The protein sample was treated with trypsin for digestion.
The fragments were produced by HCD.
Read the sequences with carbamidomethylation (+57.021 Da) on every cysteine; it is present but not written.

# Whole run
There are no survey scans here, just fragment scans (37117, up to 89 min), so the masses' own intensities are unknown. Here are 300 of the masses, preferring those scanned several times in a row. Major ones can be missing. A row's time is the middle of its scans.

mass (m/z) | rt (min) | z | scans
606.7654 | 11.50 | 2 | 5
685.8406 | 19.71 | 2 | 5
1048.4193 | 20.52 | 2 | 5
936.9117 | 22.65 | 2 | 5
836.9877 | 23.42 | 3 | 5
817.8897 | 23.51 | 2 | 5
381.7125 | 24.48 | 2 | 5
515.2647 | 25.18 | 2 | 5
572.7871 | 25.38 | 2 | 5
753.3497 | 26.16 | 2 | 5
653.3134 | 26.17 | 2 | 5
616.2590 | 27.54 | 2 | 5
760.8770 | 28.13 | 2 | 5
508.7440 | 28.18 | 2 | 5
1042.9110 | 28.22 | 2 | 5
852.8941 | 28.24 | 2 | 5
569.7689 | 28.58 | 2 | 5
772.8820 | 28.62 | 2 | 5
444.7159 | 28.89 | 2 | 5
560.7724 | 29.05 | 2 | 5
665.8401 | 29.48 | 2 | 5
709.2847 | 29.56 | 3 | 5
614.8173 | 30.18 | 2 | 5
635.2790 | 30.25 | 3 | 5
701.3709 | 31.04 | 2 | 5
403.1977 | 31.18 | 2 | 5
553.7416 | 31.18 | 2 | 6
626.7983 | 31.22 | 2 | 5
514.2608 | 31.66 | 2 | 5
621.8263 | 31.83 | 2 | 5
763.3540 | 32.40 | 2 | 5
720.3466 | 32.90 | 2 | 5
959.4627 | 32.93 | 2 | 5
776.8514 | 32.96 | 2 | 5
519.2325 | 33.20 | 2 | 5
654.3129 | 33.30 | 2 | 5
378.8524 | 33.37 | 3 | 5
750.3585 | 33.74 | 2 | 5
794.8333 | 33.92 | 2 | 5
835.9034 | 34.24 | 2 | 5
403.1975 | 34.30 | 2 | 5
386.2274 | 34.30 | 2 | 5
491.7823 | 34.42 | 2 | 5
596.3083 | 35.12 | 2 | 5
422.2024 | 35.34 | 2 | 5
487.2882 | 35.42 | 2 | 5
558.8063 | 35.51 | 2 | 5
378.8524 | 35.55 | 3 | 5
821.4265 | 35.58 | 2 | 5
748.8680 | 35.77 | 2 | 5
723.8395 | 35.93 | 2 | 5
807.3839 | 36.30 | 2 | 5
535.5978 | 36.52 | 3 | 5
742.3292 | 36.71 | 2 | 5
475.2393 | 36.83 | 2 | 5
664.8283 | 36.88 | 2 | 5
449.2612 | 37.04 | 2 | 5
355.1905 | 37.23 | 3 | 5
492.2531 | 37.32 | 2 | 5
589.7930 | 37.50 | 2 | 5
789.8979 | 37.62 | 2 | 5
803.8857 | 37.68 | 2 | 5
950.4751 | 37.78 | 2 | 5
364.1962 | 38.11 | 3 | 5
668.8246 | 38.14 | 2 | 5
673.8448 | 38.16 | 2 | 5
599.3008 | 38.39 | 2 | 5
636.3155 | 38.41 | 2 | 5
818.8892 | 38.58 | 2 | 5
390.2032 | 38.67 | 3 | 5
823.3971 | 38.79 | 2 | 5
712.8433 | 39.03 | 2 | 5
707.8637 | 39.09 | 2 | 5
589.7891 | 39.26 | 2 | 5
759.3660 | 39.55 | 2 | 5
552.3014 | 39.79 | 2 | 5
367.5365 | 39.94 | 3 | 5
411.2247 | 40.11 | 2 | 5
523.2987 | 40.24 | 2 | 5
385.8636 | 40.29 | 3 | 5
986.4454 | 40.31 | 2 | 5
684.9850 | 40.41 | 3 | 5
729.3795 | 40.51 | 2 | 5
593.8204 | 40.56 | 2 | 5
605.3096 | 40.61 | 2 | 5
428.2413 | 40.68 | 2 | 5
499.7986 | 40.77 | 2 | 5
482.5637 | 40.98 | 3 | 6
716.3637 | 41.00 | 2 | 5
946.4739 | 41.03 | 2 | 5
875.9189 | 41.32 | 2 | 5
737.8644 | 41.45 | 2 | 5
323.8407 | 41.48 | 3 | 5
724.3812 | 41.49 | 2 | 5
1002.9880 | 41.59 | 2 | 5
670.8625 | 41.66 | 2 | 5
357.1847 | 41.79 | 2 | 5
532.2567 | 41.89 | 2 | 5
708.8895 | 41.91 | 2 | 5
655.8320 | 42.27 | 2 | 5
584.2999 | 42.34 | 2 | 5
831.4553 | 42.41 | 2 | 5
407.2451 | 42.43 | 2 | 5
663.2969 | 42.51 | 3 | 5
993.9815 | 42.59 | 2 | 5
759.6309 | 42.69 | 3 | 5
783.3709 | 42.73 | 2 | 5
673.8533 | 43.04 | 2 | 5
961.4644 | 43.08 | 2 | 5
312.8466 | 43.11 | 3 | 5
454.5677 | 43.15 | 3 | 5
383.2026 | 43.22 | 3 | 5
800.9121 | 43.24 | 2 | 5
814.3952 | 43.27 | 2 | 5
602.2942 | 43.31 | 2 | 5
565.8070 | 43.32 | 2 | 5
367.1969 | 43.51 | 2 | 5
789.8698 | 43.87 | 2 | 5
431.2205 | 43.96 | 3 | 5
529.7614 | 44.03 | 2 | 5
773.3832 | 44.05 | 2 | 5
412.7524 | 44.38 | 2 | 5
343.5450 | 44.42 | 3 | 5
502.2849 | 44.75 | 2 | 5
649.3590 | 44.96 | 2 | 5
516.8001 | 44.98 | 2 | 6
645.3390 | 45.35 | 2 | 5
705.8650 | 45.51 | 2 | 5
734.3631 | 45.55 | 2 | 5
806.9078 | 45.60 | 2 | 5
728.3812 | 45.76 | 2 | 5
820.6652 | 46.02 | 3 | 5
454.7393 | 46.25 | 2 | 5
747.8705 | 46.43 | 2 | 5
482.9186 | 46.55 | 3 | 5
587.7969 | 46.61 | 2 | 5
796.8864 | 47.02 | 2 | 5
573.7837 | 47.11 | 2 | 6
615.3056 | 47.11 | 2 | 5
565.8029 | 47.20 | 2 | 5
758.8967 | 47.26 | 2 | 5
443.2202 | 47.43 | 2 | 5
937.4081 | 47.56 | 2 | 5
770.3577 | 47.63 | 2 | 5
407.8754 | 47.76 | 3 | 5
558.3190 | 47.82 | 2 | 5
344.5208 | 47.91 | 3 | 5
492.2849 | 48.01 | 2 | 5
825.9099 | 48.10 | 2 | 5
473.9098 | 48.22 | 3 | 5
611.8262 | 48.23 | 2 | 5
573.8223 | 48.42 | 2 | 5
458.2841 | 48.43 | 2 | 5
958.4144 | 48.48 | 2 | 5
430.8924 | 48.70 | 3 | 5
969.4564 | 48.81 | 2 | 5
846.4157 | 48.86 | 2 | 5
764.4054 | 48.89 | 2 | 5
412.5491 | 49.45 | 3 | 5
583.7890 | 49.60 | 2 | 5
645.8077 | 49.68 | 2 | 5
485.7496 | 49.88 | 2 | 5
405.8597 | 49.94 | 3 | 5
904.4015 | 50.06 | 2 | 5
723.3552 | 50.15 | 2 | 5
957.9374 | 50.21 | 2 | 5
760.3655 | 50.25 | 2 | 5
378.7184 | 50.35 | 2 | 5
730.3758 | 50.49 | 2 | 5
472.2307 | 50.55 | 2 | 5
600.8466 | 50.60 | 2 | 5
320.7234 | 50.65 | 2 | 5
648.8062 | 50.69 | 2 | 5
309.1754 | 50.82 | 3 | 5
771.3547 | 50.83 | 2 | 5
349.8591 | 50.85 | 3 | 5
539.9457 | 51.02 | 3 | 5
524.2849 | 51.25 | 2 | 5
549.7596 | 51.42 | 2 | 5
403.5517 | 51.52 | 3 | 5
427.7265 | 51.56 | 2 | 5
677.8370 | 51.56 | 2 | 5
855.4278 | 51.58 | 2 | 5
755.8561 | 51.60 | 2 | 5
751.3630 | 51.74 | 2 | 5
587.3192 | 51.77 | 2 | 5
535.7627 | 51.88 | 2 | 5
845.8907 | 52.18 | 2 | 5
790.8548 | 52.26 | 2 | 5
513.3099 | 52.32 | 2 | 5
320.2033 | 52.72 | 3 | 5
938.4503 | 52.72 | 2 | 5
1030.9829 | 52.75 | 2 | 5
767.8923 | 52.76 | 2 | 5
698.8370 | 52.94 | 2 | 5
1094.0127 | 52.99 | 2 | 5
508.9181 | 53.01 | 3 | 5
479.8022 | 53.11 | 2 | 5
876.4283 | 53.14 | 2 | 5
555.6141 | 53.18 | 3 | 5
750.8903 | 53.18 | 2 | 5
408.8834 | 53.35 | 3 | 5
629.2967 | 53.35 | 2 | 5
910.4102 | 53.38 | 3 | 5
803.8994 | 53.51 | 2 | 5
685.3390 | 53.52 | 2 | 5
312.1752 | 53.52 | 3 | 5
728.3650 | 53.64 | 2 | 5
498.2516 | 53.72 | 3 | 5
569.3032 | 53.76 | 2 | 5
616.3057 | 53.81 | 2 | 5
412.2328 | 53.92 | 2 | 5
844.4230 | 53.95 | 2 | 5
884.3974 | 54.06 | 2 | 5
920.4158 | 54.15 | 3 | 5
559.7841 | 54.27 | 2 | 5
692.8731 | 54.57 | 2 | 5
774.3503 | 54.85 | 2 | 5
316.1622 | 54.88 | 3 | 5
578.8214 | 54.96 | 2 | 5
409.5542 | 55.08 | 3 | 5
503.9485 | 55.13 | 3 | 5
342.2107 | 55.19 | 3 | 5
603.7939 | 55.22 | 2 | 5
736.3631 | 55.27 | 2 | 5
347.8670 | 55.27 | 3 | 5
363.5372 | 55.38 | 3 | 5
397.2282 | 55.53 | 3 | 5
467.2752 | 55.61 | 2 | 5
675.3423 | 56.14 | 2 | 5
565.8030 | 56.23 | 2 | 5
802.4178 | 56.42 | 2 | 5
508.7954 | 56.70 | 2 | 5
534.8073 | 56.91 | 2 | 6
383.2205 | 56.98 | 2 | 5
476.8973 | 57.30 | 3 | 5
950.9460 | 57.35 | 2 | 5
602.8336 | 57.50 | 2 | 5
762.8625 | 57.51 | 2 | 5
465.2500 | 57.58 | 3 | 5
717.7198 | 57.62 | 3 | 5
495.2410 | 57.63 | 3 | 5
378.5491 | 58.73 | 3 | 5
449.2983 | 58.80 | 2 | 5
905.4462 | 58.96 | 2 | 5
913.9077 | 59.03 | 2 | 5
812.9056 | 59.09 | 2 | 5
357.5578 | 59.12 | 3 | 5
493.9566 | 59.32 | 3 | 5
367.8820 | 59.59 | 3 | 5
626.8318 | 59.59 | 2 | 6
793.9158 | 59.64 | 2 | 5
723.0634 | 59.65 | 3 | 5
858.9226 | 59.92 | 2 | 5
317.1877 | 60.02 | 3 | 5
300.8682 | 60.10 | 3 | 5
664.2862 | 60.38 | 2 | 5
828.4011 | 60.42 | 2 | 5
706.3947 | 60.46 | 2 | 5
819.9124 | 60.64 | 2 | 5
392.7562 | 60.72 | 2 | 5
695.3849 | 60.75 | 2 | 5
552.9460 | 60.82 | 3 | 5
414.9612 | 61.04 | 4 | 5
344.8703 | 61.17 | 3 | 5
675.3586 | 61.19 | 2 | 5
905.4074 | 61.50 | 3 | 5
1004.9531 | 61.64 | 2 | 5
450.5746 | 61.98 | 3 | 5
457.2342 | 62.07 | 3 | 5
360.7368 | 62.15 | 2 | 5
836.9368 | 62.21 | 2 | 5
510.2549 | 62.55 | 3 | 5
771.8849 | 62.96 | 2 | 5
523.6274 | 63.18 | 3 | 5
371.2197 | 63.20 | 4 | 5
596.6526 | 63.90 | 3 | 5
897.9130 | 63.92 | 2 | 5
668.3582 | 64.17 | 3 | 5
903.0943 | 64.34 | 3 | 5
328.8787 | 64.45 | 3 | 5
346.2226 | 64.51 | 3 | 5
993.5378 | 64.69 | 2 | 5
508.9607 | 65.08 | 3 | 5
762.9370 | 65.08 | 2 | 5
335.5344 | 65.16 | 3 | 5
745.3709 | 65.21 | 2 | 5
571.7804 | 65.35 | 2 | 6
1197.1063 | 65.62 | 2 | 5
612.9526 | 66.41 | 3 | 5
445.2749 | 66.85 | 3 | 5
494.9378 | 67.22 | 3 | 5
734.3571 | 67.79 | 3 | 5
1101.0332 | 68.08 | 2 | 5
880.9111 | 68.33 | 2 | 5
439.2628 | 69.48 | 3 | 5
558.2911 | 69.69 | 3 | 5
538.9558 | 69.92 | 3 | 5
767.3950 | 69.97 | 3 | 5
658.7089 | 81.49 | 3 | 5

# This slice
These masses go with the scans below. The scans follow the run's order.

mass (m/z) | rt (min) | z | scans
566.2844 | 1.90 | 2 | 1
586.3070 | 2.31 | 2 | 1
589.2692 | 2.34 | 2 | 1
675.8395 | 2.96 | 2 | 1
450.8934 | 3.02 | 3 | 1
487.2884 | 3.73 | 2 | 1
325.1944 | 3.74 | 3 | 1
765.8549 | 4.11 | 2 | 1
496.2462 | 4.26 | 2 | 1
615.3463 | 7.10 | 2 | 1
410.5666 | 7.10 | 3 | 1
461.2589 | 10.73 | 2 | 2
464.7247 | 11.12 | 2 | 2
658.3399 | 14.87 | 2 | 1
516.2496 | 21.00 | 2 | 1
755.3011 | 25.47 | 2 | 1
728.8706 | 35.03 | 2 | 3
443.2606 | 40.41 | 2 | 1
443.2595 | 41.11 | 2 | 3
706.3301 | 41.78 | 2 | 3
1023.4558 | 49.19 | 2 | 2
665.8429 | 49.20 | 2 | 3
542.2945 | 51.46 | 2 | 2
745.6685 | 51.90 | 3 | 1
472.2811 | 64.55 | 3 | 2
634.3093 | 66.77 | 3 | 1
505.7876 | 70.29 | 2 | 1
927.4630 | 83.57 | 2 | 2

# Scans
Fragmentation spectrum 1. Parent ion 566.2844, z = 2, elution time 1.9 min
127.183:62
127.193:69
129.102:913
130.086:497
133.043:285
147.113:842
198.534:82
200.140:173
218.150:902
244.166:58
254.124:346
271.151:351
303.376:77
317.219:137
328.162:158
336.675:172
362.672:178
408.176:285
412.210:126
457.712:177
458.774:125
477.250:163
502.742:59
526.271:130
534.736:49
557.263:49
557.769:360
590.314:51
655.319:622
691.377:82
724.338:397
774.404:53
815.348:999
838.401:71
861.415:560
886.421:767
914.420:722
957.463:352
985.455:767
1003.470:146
Assignment: NRPSAECVAK
Confidence: 99%
Also possible: none found
Matched peaks:
129.102	y1-18
130.086	y1-17
133.043	C(cam) immonium
147.113	y1
200.140	y2-18
218.150	y2
254.124	b2-17
271.151	b2
317.219	y3
328.162	b6^2+
408.176	b7^2+
457.712	b8^2+
477.250	y4
526.271	b5
557.769	precursor-17^2+
655.319	b6
815.348	b7
861.415	y8
886.421	a8
914.420	b8
957.463	a9
985.455	b9

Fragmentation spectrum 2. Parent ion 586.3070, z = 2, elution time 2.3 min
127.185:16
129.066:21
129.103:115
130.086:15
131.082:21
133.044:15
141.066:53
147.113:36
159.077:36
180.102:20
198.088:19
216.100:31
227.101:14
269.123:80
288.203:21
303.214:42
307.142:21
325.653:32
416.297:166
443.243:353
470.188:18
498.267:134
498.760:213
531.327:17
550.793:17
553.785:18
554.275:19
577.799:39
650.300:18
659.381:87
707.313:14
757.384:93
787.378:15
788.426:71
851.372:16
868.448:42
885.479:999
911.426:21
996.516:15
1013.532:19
Assignment: ASQPEQDIRK
Confidence: 99%
Also possible: none found
Matched peaks:
129.103	y1-18
130.086	y1-17
131.082	a2
141.066	b2-18
147.113	y1
159.077	b2
198.088	int. SQ-18
216.100	int. SQ
227.101	int. PE
269.123	b3-18
303.214	y2
416.297	y3
443.243	y7^2+
470.188	int. PEQD
498.267	y8-18^2+
498.760	y8-17^2+
531.327	y4
550.793	y9^2+
577.799	precursor-17^2+
659.381	y5
788.426	y6
868.448	y7-17
885.479	y7
996.516	y8-17
1013.532	y8

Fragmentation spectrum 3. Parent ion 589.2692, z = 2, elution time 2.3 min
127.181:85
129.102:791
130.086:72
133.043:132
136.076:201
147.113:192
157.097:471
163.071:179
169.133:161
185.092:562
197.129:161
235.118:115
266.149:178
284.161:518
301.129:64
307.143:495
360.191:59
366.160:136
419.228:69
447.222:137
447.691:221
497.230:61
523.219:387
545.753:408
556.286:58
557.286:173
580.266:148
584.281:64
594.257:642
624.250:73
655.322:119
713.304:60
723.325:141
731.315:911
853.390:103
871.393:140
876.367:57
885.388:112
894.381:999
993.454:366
Assignment: SPVYHASECK
Confidence: 99%
Also possible: none found
Matched peaks:
129.102	y1-18
130.086	y1-17
133.043	C(cam) immonium
136.076	Y immonium
147.113	y1
157.097	a2
169.133	int. PV-28
185.092	b2
197.129	int. PV
266.149	b3-18
284.161	b3
301.129	int. YH
307.143	y2
360.191	int. PVY
366.160	y6^2+
419.228	a4
447.222	b4
447.691	y7^2+
497.230	y8^2+
523.219	y4
545.753	y9^2+
556.286	a5
580.266	precursor-18^2+
584.281	b5
594.257	y5
655.322	b6
713.304	y6-18
731.315	y6
853.390	b8-18
871.393	b8
876.367	y7-18
894.381	y7
993.454	y8

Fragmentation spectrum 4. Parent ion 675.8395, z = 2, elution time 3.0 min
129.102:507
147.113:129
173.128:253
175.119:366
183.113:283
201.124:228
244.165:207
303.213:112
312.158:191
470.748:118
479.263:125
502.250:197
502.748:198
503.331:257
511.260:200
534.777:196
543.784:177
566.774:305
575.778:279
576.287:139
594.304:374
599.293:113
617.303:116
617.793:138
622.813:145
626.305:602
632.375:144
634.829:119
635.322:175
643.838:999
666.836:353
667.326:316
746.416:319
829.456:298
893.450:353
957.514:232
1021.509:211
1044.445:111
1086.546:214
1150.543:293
Assignment: VTEQM[Oxidation]NESLKR
Confidence: 99%
Also possible: none found
Matched peaks:
173.128	a2
175.119	y1
183.113	b2-18
201.124	b2
303.213	y2
312.158	b3-18
479.263	y8-64^2+
502.250	y8-18^2+
502.748	y8-17^2+
503.331	y4
511.260	y8^2+
543.784	y9-64^2+
566.774	y9-18^2+
575.778	y9^2+
594.304	y10-64^2+
617.303	y10-18^2+
617.793	y10-17^2+
626.305	y10^2+
632.375	y5
643.838	precursor-64^2+
666.836	precursor-18^2+
667.326	precursor-17^2+
746.416	y6
829.456	y7-64
893.450	y7
957.514	y8-64
1021.509	y8
1150.543	y9

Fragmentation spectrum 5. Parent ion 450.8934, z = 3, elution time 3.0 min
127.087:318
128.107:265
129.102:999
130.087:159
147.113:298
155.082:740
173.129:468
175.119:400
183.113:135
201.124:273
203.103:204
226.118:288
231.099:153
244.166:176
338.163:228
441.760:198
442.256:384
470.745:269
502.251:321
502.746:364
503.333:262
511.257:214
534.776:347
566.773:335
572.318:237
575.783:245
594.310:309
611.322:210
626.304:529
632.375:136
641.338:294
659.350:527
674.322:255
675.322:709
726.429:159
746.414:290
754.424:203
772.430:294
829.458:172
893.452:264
Same neutral mass as scan 4, at another charge and at about the same time. Recurring here: scan 4's y1, y4, y5, y6, y7, y8^2+, y9^2+ and y10^2+.
Assignment: VTEQM[Oxidation]NESLKR
Confidence: 99%
Also possible: none found
Matched peaks:
173.129	a2
175.119	y1
183.113	b2-18
201.124	b2
502.251	y8-18^2+
502.746	y8-17^2+
503.333	y4
511.257	y8^2+
566.773	y9-18^2+
575.783	y9^2+
626.304	y10^2+
632.375	y5
746.414	y6
829.458	y7-64
893.452	y7

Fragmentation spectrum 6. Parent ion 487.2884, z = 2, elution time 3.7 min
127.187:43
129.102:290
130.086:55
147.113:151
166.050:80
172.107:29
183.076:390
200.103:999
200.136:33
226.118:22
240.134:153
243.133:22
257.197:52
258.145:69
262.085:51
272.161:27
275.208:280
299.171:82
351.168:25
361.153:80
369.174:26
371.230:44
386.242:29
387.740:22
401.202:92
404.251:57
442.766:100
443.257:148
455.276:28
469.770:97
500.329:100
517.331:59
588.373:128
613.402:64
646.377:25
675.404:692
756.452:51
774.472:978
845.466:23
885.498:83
Assignment: AQVSALEKK
Confidence: 99%
Also possible: none found
Matched peaks:
129.102	y1-18
130.086	y1-17
147.113	y1
172.107	a2
183.076	b2-17
200.103	b2
240.134	int. EK-18
243.133	int. LE
257.197	y2-18
258.145	int. EK
272.161	int. SAL
275.208	y2
299.171	b3
369.174	b4-17
371.230	int. LEK
386.242	y3-18
387.740	y7^2+
401.202	int. SALE
404.251	y3
442.766	y8-18^2+
443.257	y8-17^2+
517.331	y4
588.373	y5
675.404	y6
774.472	y7
885.498	y8-17

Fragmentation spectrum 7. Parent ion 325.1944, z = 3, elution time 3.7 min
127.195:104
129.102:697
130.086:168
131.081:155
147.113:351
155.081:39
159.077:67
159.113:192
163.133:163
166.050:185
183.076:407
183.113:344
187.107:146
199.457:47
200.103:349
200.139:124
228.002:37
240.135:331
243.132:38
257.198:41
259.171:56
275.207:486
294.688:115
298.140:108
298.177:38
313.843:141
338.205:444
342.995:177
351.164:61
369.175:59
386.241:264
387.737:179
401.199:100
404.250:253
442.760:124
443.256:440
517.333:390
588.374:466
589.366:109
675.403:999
Same neutral mass as scan 6, at another charge and at about the same time. Recurring here: that scan's b2, y1, y2, y3, y4, y5, y6 and y7^2+.
Assignment: AQVSALEKK
Confidence: 99%
Also possible: none found
Matched peaks:
129.102	y1-18
130.086	y1-17
131.081	int. SA-28
147.113	y1
159.077	int. SA
159.113	int. VS-28
183.076	b2-17
187.107	int. VS
200.103	b2
243.132	int. LE
257.198	y2-18
259.171	y4^2+
275.207	y2
294.688	y5^2+
338.205	y6^2+
369.175	b4-17
386.241	y3-18
387.737	y7^2+
404.250	y3
442.760	y8-18^2+
443.256	y8-17^2+
517.333	y4
588.374	y5
675.403	y6

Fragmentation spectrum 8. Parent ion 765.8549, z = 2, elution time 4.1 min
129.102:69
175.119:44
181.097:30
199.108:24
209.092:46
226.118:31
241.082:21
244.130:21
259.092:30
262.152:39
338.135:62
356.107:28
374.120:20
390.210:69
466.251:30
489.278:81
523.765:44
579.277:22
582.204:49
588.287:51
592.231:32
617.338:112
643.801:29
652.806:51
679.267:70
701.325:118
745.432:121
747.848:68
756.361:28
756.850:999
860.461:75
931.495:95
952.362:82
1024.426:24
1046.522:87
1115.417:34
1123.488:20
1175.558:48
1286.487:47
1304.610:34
Assignment: EPEEDADKQVQSR
Confidence: 99%
Also possible: none found
Matched peaks:
175.119	y1
199.108	a2
209.092	b2-18
241.082	int. EE-18
244.130	int. DK
259.092	int. EE
262.152	y2
338.135	b3-18
356.107	int. EED-18
374.120	int. EED
390.210	y3
466.251	y8^2+
489.278	y4
523.765	y9^2+
579.277	y10-18^2+
582.204	b5-18
588.287	y10^2+
617.338	y5
643.801	y11-18^2+
652.806	y11^2+
745.432	y6
756.850	precursor-18^2+
860.461	y7
931.495	y8
1024.426	b9-18
1046.522	y9
1123.488	b10-18
1175.558	y10
1304.610	y11

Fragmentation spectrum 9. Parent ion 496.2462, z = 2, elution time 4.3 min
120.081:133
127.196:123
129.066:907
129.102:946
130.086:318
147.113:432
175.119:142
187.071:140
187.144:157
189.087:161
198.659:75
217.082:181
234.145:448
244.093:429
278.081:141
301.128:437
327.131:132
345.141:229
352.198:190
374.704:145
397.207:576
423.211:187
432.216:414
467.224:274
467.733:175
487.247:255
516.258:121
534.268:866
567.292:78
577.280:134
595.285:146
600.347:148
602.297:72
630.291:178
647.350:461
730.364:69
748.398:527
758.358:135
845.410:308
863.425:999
Assignment: GADTLHYSK
Confidence: 99%
Also possible: none found
Matched peaks:
129.066	b2
129.102	y1-18
130.086	y1-17
147.113	y1
187.071	int. AD
189.087	int. DT-28
217.082	int. DT
234.145	y2
244.093	b3
301.128	int. HY
327.131	b4-18
345.141	b4
352.198	int. TLH
374.704	y6^2+
397.207	y3
423.211	y7-18^2+
432.216	y7^2+
467.224	int. DTLH
467.733	y8^2+
487.247	precursor-18^2+
516.258	y4-18
534.268	y4
567.292	a6
577.280	b6-18
595.285	b6
647.350	y5
748.398	y6
845.410	y7-18
863.425	y7

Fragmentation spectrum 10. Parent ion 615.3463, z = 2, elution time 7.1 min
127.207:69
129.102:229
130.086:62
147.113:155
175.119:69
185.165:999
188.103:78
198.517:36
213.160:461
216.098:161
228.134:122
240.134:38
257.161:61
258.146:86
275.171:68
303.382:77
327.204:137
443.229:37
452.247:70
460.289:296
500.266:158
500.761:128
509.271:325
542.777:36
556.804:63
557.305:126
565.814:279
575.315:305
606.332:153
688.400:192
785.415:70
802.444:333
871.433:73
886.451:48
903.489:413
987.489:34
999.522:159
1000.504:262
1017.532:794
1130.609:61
Assignment: VLNTNIDGKQK
Confidence: 99%
Also possible: none found
Matched peaks:
129.102	y1-18
130.086	y1-17
147.113	y1
185.165	a2
188.103	int. NT-28
213.160	b2
216.098	int. NT
228.134	int. LN
257.161	y2-18
258.146	y2-17
275.171	y2
327.204	b3
443.229	int. LNTN
452.247	y8^2+
460.289	y4
500.266	y9-18^2+
500.761	y9-17^2+
509.271	y9^2+
556.804	y10-18^2+
557.305	y5-18
565.814	y10^2+
575.315	y5
606.332	precursor-18^2+
688.400	y6
785.415	y7-17
802.444	y7
886.451	y8-17
903.489	y8
999.522	y9-18
1000.504	y9-17
1017.532	y9
1130.609	y10

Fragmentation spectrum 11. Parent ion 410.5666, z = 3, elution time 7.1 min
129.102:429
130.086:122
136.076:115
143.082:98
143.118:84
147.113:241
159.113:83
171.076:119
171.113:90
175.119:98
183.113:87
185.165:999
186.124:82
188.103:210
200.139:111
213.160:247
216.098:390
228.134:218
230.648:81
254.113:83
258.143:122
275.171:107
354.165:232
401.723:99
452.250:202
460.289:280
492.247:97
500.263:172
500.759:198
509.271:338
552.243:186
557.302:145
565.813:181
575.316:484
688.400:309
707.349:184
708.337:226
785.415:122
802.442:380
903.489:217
Same neutral mass as scan 10, in a different charge state and at about the same time. The peaks in common include scan 10's y4, y5, y6, y7, y8, y8^2+, y9^2+ and y10^2+.
Assignment: VLNTNIDGKQK
Confidence: 99%
Also possible: none found
Matched peaks:
129.102	y1-18
130.086	y1-17
147.113	y1
185.165	a2
186.124	int. GK
188.103	int. NT-28
200.139	int. LN-28
213.160	b2
216.098	int. NT
228.134	int. LN
230.648	y4^2+
258.143	y2-17
275.171	y2
401.723	y7^2+
452.250	y8^2+
460.289	y4
500.263	y9-18^2+
500.759	y9-17^2+
509.271	y9^2+
557.302	y5-18
565.813	y10^2+
575.316	y5
688.400	y6
785.415	y7-17
802.442	y7
903.489	y8

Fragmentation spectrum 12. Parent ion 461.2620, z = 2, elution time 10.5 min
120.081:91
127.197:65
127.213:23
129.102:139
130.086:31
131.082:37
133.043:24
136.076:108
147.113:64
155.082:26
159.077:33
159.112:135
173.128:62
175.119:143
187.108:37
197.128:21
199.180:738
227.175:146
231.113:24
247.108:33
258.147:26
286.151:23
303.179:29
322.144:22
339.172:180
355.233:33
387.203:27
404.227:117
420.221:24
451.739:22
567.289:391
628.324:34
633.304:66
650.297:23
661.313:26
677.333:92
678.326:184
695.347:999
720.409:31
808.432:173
Assignment: IIQYTQR
Confidence: 99%
Also possible: none found
Matched peaks:
136.076	Y immonium
175.119	y1
199.180	a2
227.175	b2
286.151	y2-17
303.179	y2
339.172	y5-18^2+
355.233	b3
387.203	y3-17
404.227	y3
567.289	y4
677.333	y5-18
678.326	y5-17
695.347	y5
808.432	y6

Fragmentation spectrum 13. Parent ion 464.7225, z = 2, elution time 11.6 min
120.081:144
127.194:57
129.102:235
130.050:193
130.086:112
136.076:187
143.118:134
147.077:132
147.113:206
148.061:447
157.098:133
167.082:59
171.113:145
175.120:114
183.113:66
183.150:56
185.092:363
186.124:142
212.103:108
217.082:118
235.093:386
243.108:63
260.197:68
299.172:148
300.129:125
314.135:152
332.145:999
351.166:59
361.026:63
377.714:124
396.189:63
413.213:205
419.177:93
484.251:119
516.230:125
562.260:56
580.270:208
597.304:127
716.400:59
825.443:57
Assignment: LGQNPSPSE
Confidence: 99%
Also possible: none found
Matched peaks:
130.050	y1-18
143.118	a2
148.061	y1
157.098	int. PS-28
167.082	int. PS-18
171.113	b2
185.092	int. PS
212.103	int. NP
217.082	y2-18
235.093	y2
243.108	int. QN
299.172	b3
300.129	int. GQN
314.135	y3-18
332.145	y3
396.189	b4-17
413.213	b4
419.177	y4
516.230	y5
580.270	b6-17
597.304	b6

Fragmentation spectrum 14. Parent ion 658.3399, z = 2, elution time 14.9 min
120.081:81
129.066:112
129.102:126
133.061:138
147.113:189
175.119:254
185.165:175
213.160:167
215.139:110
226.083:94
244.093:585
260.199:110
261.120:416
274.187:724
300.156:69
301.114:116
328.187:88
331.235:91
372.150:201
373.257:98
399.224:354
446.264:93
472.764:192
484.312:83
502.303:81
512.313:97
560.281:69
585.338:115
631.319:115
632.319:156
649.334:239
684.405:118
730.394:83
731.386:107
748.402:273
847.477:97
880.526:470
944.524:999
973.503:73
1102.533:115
Assignment: AGDQPVVM[Oxidation]QNLK
Confidence: 99%
Also possible: none found
Matched peaks:
129.066	b2
129.102	y1-18
147.113	y1
226.083	b3-18
244.093	b3
260.199	y2
301.114	int. GDQ
372.150	b4
472.764	y8^2+
502.303	y4
585.338	y5-64
649.334	y5
684.405	y6-64
748.402	y6
847.477	y7
880.526	y8-64
944.524	y8

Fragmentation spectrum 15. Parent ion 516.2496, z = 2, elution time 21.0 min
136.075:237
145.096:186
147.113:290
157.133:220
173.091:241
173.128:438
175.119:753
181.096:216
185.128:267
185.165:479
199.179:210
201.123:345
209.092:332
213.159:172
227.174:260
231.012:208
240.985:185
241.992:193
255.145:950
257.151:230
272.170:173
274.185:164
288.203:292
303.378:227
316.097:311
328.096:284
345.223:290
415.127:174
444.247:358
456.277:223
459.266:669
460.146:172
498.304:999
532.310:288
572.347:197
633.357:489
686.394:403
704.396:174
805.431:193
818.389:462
Assignment: [Gln->pyro-Glu]-QSM[Oxidation]NLNAVR
Confidence: 99%
Also possible: none found
Matched peaks:
175.119	y1
274.185	y2
328.096	b3-18
345.223	y3
459.266	y4
460.146	b4
572.347	y5
686.394	y6

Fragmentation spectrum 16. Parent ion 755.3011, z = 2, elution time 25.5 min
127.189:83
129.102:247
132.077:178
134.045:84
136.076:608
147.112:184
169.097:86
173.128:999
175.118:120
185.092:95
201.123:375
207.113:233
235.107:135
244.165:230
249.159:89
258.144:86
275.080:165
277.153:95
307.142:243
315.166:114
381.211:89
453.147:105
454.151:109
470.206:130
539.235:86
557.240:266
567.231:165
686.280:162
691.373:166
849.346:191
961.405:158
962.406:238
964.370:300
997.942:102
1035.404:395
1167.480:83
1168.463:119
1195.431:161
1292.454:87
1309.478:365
Assignment: TVNCADYESYCK
Confidence: 99%
Also possible: none found
Matched peaks:
129.102	y1-18
136.076	Y immonium
147.112	y1
173.128	a2
201.123	b2
275.080	int. NC
307.142	y2
315.166	b3
470.206	y3
539.235	y4-18
557.240	y4
686.280	y5
849.346	y6
964.370	y7
1035.404	y8
1195.431	y9
1292.454	y10-17
1309.478	y10

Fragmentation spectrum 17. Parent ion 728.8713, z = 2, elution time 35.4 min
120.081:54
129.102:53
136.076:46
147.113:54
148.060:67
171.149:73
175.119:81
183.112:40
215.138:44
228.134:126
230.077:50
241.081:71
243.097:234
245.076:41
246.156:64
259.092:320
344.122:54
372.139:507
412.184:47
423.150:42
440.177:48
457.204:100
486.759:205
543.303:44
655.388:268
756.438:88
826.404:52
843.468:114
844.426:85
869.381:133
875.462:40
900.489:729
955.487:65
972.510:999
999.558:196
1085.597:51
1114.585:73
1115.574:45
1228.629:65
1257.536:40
Assignment: [Acetyl]-AEEIPNTERVEK
Confidence: 90%
Also possible: none found
Matched peaks:
129.102	y1-18
147.113	y1
243.097	b2
372.139	b3
486.759	y8^2+
543.303	y9^2+
875.462	y7
955.487	y8-17
972.510	y8
1085.597	y9
Another precursor seems to contribute: LNNDVGSTPIQAAR, charge 2, m/z 728.38; its peaks: y1 175.119, b2 228.134, y2 246.156, b4 457.204, y6 655.388, y7 756.438, y8 843.468, y9 900.489, y10 999.558, y11 1114.585, y12 1228.629

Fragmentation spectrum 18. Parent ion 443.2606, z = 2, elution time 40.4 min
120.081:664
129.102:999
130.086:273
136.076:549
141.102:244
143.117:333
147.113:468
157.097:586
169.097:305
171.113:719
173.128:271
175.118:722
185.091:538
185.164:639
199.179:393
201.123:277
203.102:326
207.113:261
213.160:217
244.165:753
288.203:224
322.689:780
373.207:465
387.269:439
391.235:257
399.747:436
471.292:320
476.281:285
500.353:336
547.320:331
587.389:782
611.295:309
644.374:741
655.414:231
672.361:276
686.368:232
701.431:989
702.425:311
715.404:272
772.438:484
Assignment: LGAPALTSR
Confidence: 95%
Also possible: none found
Matched peaks:
143.117	a2
171.113	b2
175.118	y1
322.689	y6^2+
373.207	int. ALTS
476.281	y4
547.320	y5
644.374	y6
715.404	y7
772.438	y8

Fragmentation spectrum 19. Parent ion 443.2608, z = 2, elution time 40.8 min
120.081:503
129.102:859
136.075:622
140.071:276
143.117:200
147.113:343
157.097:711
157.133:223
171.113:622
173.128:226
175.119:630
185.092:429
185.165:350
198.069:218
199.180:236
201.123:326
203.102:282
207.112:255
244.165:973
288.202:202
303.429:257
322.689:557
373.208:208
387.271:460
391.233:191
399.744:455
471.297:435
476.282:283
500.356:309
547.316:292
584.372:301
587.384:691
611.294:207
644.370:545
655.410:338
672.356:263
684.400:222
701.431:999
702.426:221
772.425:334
The same precursor as scan 18 and at about the same time. The peaks in common include scan 18's b2, y1, y4, y5, y6, y6^2+ and y8.
Assignment: LGAPALTSR
Confidence: 95%
Also possible: none found
Matched peaks:
143.117	a2
171.113	b2
175.119	y1
322.689	y6^2+
373.208	int. ALTS
476.282	y4
547.316	y5
644.370	y6
772.425	y8

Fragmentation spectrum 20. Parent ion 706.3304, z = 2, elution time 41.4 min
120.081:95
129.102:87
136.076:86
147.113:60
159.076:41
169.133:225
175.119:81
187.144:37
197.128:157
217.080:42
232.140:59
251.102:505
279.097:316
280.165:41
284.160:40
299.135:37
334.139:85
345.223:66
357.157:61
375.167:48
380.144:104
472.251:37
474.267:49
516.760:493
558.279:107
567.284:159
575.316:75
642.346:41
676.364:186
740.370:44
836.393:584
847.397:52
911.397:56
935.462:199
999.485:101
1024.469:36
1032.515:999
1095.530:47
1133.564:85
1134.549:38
Assignment: DYTPVCTTELGR
Confidence: 99%
Also possible: none found
Matched peaks:
136.076	Y immonium
169.133	int. PV-28
175.119	y1
197.128	int. PV
232.140	y2
251.102	a2
279.097	b2
345.223	y3
357.157	int. PVC
380.144	b3
474.267	y4
516.760	y9^2+
567.284	y10^2+
575.316	y5
676.364	y6
836.393	y7
935.462	y8
1032.515	y9
1133.564	y10

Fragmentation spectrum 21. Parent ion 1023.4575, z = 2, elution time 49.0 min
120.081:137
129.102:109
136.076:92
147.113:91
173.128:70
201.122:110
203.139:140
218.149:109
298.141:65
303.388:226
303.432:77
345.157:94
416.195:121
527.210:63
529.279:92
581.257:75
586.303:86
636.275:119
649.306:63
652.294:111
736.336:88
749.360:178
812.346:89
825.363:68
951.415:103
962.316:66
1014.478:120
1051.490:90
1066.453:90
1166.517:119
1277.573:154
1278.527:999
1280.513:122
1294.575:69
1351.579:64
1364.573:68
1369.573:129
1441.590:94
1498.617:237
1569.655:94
Assignment: SLLDCYQDSSSSEDLQAK
Confidence: 90%
Also possible: none found
Matched peaks:
129.102	y1-18
136.076	Y immonium
147.113	y1
173.128	a2
201.122	b2
218.149	y2
1051.490	y10
1166.517	y11
1294.575	y12
Another precursor seems to contribute: IGFGTAGYPDDTNSCGDVAK, charge 2, m/z 1022.95; its peaks: y9 951.415, y10 1066.453, y12 1278.527, y13 1441.590, y14 1498.617, y15 1569.655

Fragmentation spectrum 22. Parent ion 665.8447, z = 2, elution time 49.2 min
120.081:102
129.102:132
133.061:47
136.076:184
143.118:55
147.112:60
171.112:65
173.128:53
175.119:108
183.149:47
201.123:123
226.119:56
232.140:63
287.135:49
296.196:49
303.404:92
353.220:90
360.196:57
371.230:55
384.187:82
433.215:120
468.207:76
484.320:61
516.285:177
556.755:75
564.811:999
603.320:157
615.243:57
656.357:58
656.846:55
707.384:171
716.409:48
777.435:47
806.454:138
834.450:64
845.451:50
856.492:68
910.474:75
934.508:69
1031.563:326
Assignment: DSPPQVSFIGQR
Confidence: 99%
Also possible: none found
Matched peaks:
120.081	F immonium
143.118	int. IG-28
171.112	int. IG
175.119	y1
226.119	int. PQ
360.196	y3
516.285	y9^2+
564.811	y10^2+
603.320	y5-17
707.384	y6
806.454	y7
934.508	y8
1031.563	y9

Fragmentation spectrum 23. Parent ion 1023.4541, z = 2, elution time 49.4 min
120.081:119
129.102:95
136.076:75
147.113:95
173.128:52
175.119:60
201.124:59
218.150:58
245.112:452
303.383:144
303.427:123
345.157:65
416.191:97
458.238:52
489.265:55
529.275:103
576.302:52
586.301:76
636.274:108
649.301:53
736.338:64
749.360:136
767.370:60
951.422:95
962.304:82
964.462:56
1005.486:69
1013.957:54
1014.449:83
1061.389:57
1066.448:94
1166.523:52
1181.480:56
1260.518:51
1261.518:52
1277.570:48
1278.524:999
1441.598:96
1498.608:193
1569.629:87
Same precursor as scan 21 and at about the same time. Shared peaks include that scan's b2, y1, y2 and y11.
Assignment: SLLDCYQDSSSSEDLQAK
Confidence: 90%
Also possible: none found
Matched peaks:
129.102	y1-18
136.076	Y immonium
147.113	y1
173.128	a2
201.124	b2
218.150	y2
964.462	y9
1014.449	precursor-18^2+
1166.523	y11
Another precursor seems to contribute: IGFGTAGYPDDTNSCGDVAK, charge 2, m/z 1022.95; its peaks: y5 489.265, y6 649.301, b8 767.370, y9 951.422, y10 1066.448, y11 1181.480, y12 1278.524, y13 1441.598, y14 1498.608

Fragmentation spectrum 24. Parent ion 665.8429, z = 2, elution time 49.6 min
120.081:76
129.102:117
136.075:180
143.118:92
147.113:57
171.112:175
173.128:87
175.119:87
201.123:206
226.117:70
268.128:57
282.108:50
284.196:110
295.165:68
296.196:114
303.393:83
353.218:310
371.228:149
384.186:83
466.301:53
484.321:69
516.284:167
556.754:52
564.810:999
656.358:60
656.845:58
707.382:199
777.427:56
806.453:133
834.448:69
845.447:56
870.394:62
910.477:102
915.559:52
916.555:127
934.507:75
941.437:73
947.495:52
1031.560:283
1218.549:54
The same precursor as scan 22 and at about the same time. The peaks in common include scan 22's y1, y6, y7, y8, y9, y9^2+ and y10^2+.
Assignment: DSPPQVSFIGQR
Confidence: 99%
Also possible: none found
Matched peaks:
120.081	F immonium
143.118	int. IG-28
171.112	int. IG
175.119	y1
226.117	int. PQ
282.108	b3-18
516.284	y9^2+
564.810	y10^2+
707.382	y6
806.453	y7
934.507	y8
1031.560	y9

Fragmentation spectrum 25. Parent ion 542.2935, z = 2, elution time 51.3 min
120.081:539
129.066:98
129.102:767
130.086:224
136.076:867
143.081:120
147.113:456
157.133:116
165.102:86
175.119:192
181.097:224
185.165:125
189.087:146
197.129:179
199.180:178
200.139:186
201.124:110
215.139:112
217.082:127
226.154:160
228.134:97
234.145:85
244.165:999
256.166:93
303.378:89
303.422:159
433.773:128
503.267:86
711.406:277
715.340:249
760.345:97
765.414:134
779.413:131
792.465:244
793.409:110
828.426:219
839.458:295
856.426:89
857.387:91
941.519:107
Assignment: AALLNQYYK
Confidence: 99%
Also possible: none found
Matched peaks:
129.102	y1-18
130.086	y1-17
136.076	Y immonium
143.081	b2
147.113	y1
256.166	b3
715.340	y5
828.426	y6
941.519	y7

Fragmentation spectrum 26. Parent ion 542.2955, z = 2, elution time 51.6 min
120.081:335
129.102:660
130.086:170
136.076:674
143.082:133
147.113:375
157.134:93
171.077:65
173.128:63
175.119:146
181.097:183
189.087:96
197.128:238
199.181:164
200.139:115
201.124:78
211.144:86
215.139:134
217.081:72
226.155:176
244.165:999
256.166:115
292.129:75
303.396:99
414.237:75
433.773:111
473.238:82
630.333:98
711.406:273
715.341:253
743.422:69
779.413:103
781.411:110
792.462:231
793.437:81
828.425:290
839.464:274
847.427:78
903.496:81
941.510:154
The same precursor as scan 25 and at about the same time. Recurring here: that scan's b2, b3, y1, y5, y6 and y7.
Assignment: AALLNQYYK
Confidence: 99%
Also possible: none found
Matched peaks:
129.102	y1-18
130.086	y1-17
136.076	Y immonium
143.082	b2
147.113	y1
256.166	b3
473.238	y3
715.341	y5
828.425	y6
941.510	y7

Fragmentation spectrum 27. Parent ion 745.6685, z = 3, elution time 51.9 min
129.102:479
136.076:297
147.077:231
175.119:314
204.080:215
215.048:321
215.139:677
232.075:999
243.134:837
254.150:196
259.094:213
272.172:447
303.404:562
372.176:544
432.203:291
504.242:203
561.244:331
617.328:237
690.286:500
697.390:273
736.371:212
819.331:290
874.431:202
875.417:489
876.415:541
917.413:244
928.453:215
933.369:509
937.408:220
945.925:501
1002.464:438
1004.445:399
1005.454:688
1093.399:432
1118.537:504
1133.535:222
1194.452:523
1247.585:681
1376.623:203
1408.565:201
Assignment: ACIGPAKETITCNEEECPR
Confidence: 99%
Also possible: none found
Matched peaks:
175.119	y1
204.080	a2
215.139	int. TI
232.075	b2
259.094	int. EE
272.172	y2
432.203	y3
561.244	y4
690.286	y5
819.331	y6
917.413	y15^2+
928.453	b9
933.369	y7
937.408	y16-17^2+
945.925	y16^2+
1002.464	y17^2+
1093.399	y8
1194.452	y9
1408.565	y11

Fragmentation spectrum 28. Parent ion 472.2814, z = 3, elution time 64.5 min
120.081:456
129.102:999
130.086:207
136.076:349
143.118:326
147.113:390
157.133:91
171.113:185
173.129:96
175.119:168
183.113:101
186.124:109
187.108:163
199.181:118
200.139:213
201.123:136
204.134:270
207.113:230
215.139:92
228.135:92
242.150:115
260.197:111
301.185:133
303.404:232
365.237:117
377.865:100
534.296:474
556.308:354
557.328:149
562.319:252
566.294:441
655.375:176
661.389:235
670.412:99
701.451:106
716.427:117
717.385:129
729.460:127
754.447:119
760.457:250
Assignment: KEGQIVVVSSLAGK
Confidence: 90%
Also possible: none found
Matched peaks:
129.102	y1-18
130.086	y1-17
147.113	y1
186.124	y2-18
187.108	y2-17
204.134	y2
242.150	int. LAG
556.308	b5
562.319	y6
655.375	b6
661.389	y7
754.447	b7
760.457	y8

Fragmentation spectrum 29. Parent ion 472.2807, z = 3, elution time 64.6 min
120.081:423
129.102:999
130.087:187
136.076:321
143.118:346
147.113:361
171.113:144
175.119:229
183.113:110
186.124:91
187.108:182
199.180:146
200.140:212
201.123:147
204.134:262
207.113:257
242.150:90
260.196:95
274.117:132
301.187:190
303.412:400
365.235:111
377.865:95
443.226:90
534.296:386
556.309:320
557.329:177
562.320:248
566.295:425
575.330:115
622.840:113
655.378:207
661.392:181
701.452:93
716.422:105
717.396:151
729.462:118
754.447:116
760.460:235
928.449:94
The same precursor as scan 28 and at about the same time. The peaks in common include scan 28's b5, b6, b7, y1, y2, y6, y7 and y8.
Assignment: KEGQIVVVSSLAGK
Confidence: 99%
Also possible: none found
Matched peaks:
129.102	y1-18
130.087	y1-17
147.113	y1
186.124	y2-18
187.108	y2-17
204.134	y2
242.150	int. LAG
443.226	b4
556.309	b5
562.320	y6
655.378	b6
661.392	y7
754.447	b7
760.460	y8

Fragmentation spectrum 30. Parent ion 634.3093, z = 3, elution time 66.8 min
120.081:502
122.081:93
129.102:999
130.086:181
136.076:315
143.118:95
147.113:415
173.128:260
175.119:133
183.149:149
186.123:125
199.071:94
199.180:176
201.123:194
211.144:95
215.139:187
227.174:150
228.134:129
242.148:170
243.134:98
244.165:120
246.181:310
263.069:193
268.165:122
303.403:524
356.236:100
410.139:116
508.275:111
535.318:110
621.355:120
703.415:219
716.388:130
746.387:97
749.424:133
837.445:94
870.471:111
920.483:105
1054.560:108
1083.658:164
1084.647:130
Assignment: M[Oxidation]DFSIKDGAGNQLFDVK
Confidence: 99%
Also possible: none found
Matched peaks:
120.081	F immonium
129.102	y1-18
130.086	y1-17
147.113	y1
199.071	b2-64
246.181	y2
263.069	b2
410.139	b3
508.275	y4
621.355	y5
746.387	y14^2+
749.424	y6
920.483	y8

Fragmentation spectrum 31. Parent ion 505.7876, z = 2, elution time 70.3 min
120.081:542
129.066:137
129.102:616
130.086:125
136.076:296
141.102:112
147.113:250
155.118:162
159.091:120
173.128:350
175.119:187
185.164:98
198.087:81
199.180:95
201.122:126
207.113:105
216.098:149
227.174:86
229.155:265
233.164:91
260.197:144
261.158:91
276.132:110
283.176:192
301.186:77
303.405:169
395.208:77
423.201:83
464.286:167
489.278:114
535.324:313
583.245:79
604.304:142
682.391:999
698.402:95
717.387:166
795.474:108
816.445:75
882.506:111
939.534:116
Assignment: AGSIFAGFLK
Confidence: 99%
Also possible: none found
Matched peaks:
120.081	F immonium
129.066	b2
129.102	y1-18
130.086	y1-17
147.113	y1
173.128	int. SI-28
198.087	b3-18
201.122	int. SI
216.098	b3
233.164	int. IF-28
260.197	y2
261.158	int. IF
276.132	int. FAG
423.201	int. FAGF
464.286	y4
535.324	y5
604.304	b7
682.391	y6
795.474	y7
882.506	y8
939.534	y9

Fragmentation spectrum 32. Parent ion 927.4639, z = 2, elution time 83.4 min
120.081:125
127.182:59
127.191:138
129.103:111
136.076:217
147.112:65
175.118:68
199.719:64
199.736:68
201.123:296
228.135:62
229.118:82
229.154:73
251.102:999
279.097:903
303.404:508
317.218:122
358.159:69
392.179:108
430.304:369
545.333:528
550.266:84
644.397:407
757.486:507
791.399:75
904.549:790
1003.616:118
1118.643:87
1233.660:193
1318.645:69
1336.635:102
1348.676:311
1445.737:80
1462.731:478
Assignment: DYLNDDDVFLVDLGLK
Confidence: 99%
Also possible: none found
Matched peaks:
120.081	F immonium
129.103	y1-18
136.076	Y immonium
147.112	y1
201.123	int. DL-28
228.135	int. LN
229.118	int. DL
251.102	a2
279.097	b2
317.218	y3
392.179	b3
430.304	y4
545.333	y5
644.397	y6
757.486	y7
904.549	y8
1003.616	y9
1118.643	y10
1233.660	y11
1348.676	y12
1445.737	y13-17
1462.731	y13

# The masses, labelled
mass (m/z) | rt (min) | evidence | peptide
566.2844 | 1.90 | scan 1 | NRPSAECVAK
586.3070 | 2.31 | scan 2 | ASQPEQDIRK
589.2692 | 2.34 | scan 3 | SPVYHASECK
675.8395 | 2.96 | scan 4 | VTEQM[Oxidation]NESLKR
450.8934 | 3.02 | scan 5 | VTEQM[Oxidation]NESLKR
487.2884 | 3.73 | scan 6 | AQVSALEKK
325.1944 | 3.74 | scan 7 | AQVSALEKK
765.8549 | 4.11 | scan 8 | EPEEDADKQVQSR
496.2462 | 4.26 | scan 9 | GADTLHYSK
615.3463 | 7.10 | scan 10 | VLNTNIDGKQK
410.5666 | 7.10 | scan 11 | VLNTNIDGKQK
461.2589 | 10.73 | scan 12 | IIQYTQR
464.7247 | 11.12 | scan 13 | LGQNPSPSE
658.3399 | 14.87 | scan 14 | AGDQPVVM[Oxidation]QNLK
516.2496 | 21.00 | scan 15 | [Gln->pyro-Glu]-QSM[Oxidation]NLNAVR
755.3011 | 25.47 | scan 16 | TVNCADYESYCK
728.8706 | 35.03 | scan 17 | [Acetyl]-AEEIPNTERVEK
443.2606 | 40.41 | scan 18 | LGAPALTSR
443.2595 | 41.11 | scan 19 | LGAPALTSR
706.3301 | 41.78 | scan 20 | DYTPVCTTELGR
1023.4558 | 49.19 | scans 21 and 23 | SLLDCYQDSSSSEDLQAK
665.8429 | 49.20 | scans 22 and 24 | DSPPQVSFIGQR
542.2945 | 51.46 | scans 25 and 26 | AALLNQYYK
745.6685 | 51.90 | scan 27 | ACIGPAKETITCNEEECPR
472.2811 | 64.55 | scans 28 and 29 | KEGQIVVVSSLAGK
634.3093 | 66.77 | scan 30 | M[Oxidation]DFSIKDGAGNQLFDVK
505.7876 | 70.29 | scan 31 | AGSIFAGFLK
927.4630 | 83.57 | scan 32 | DYLNDDDVFLVDLGLK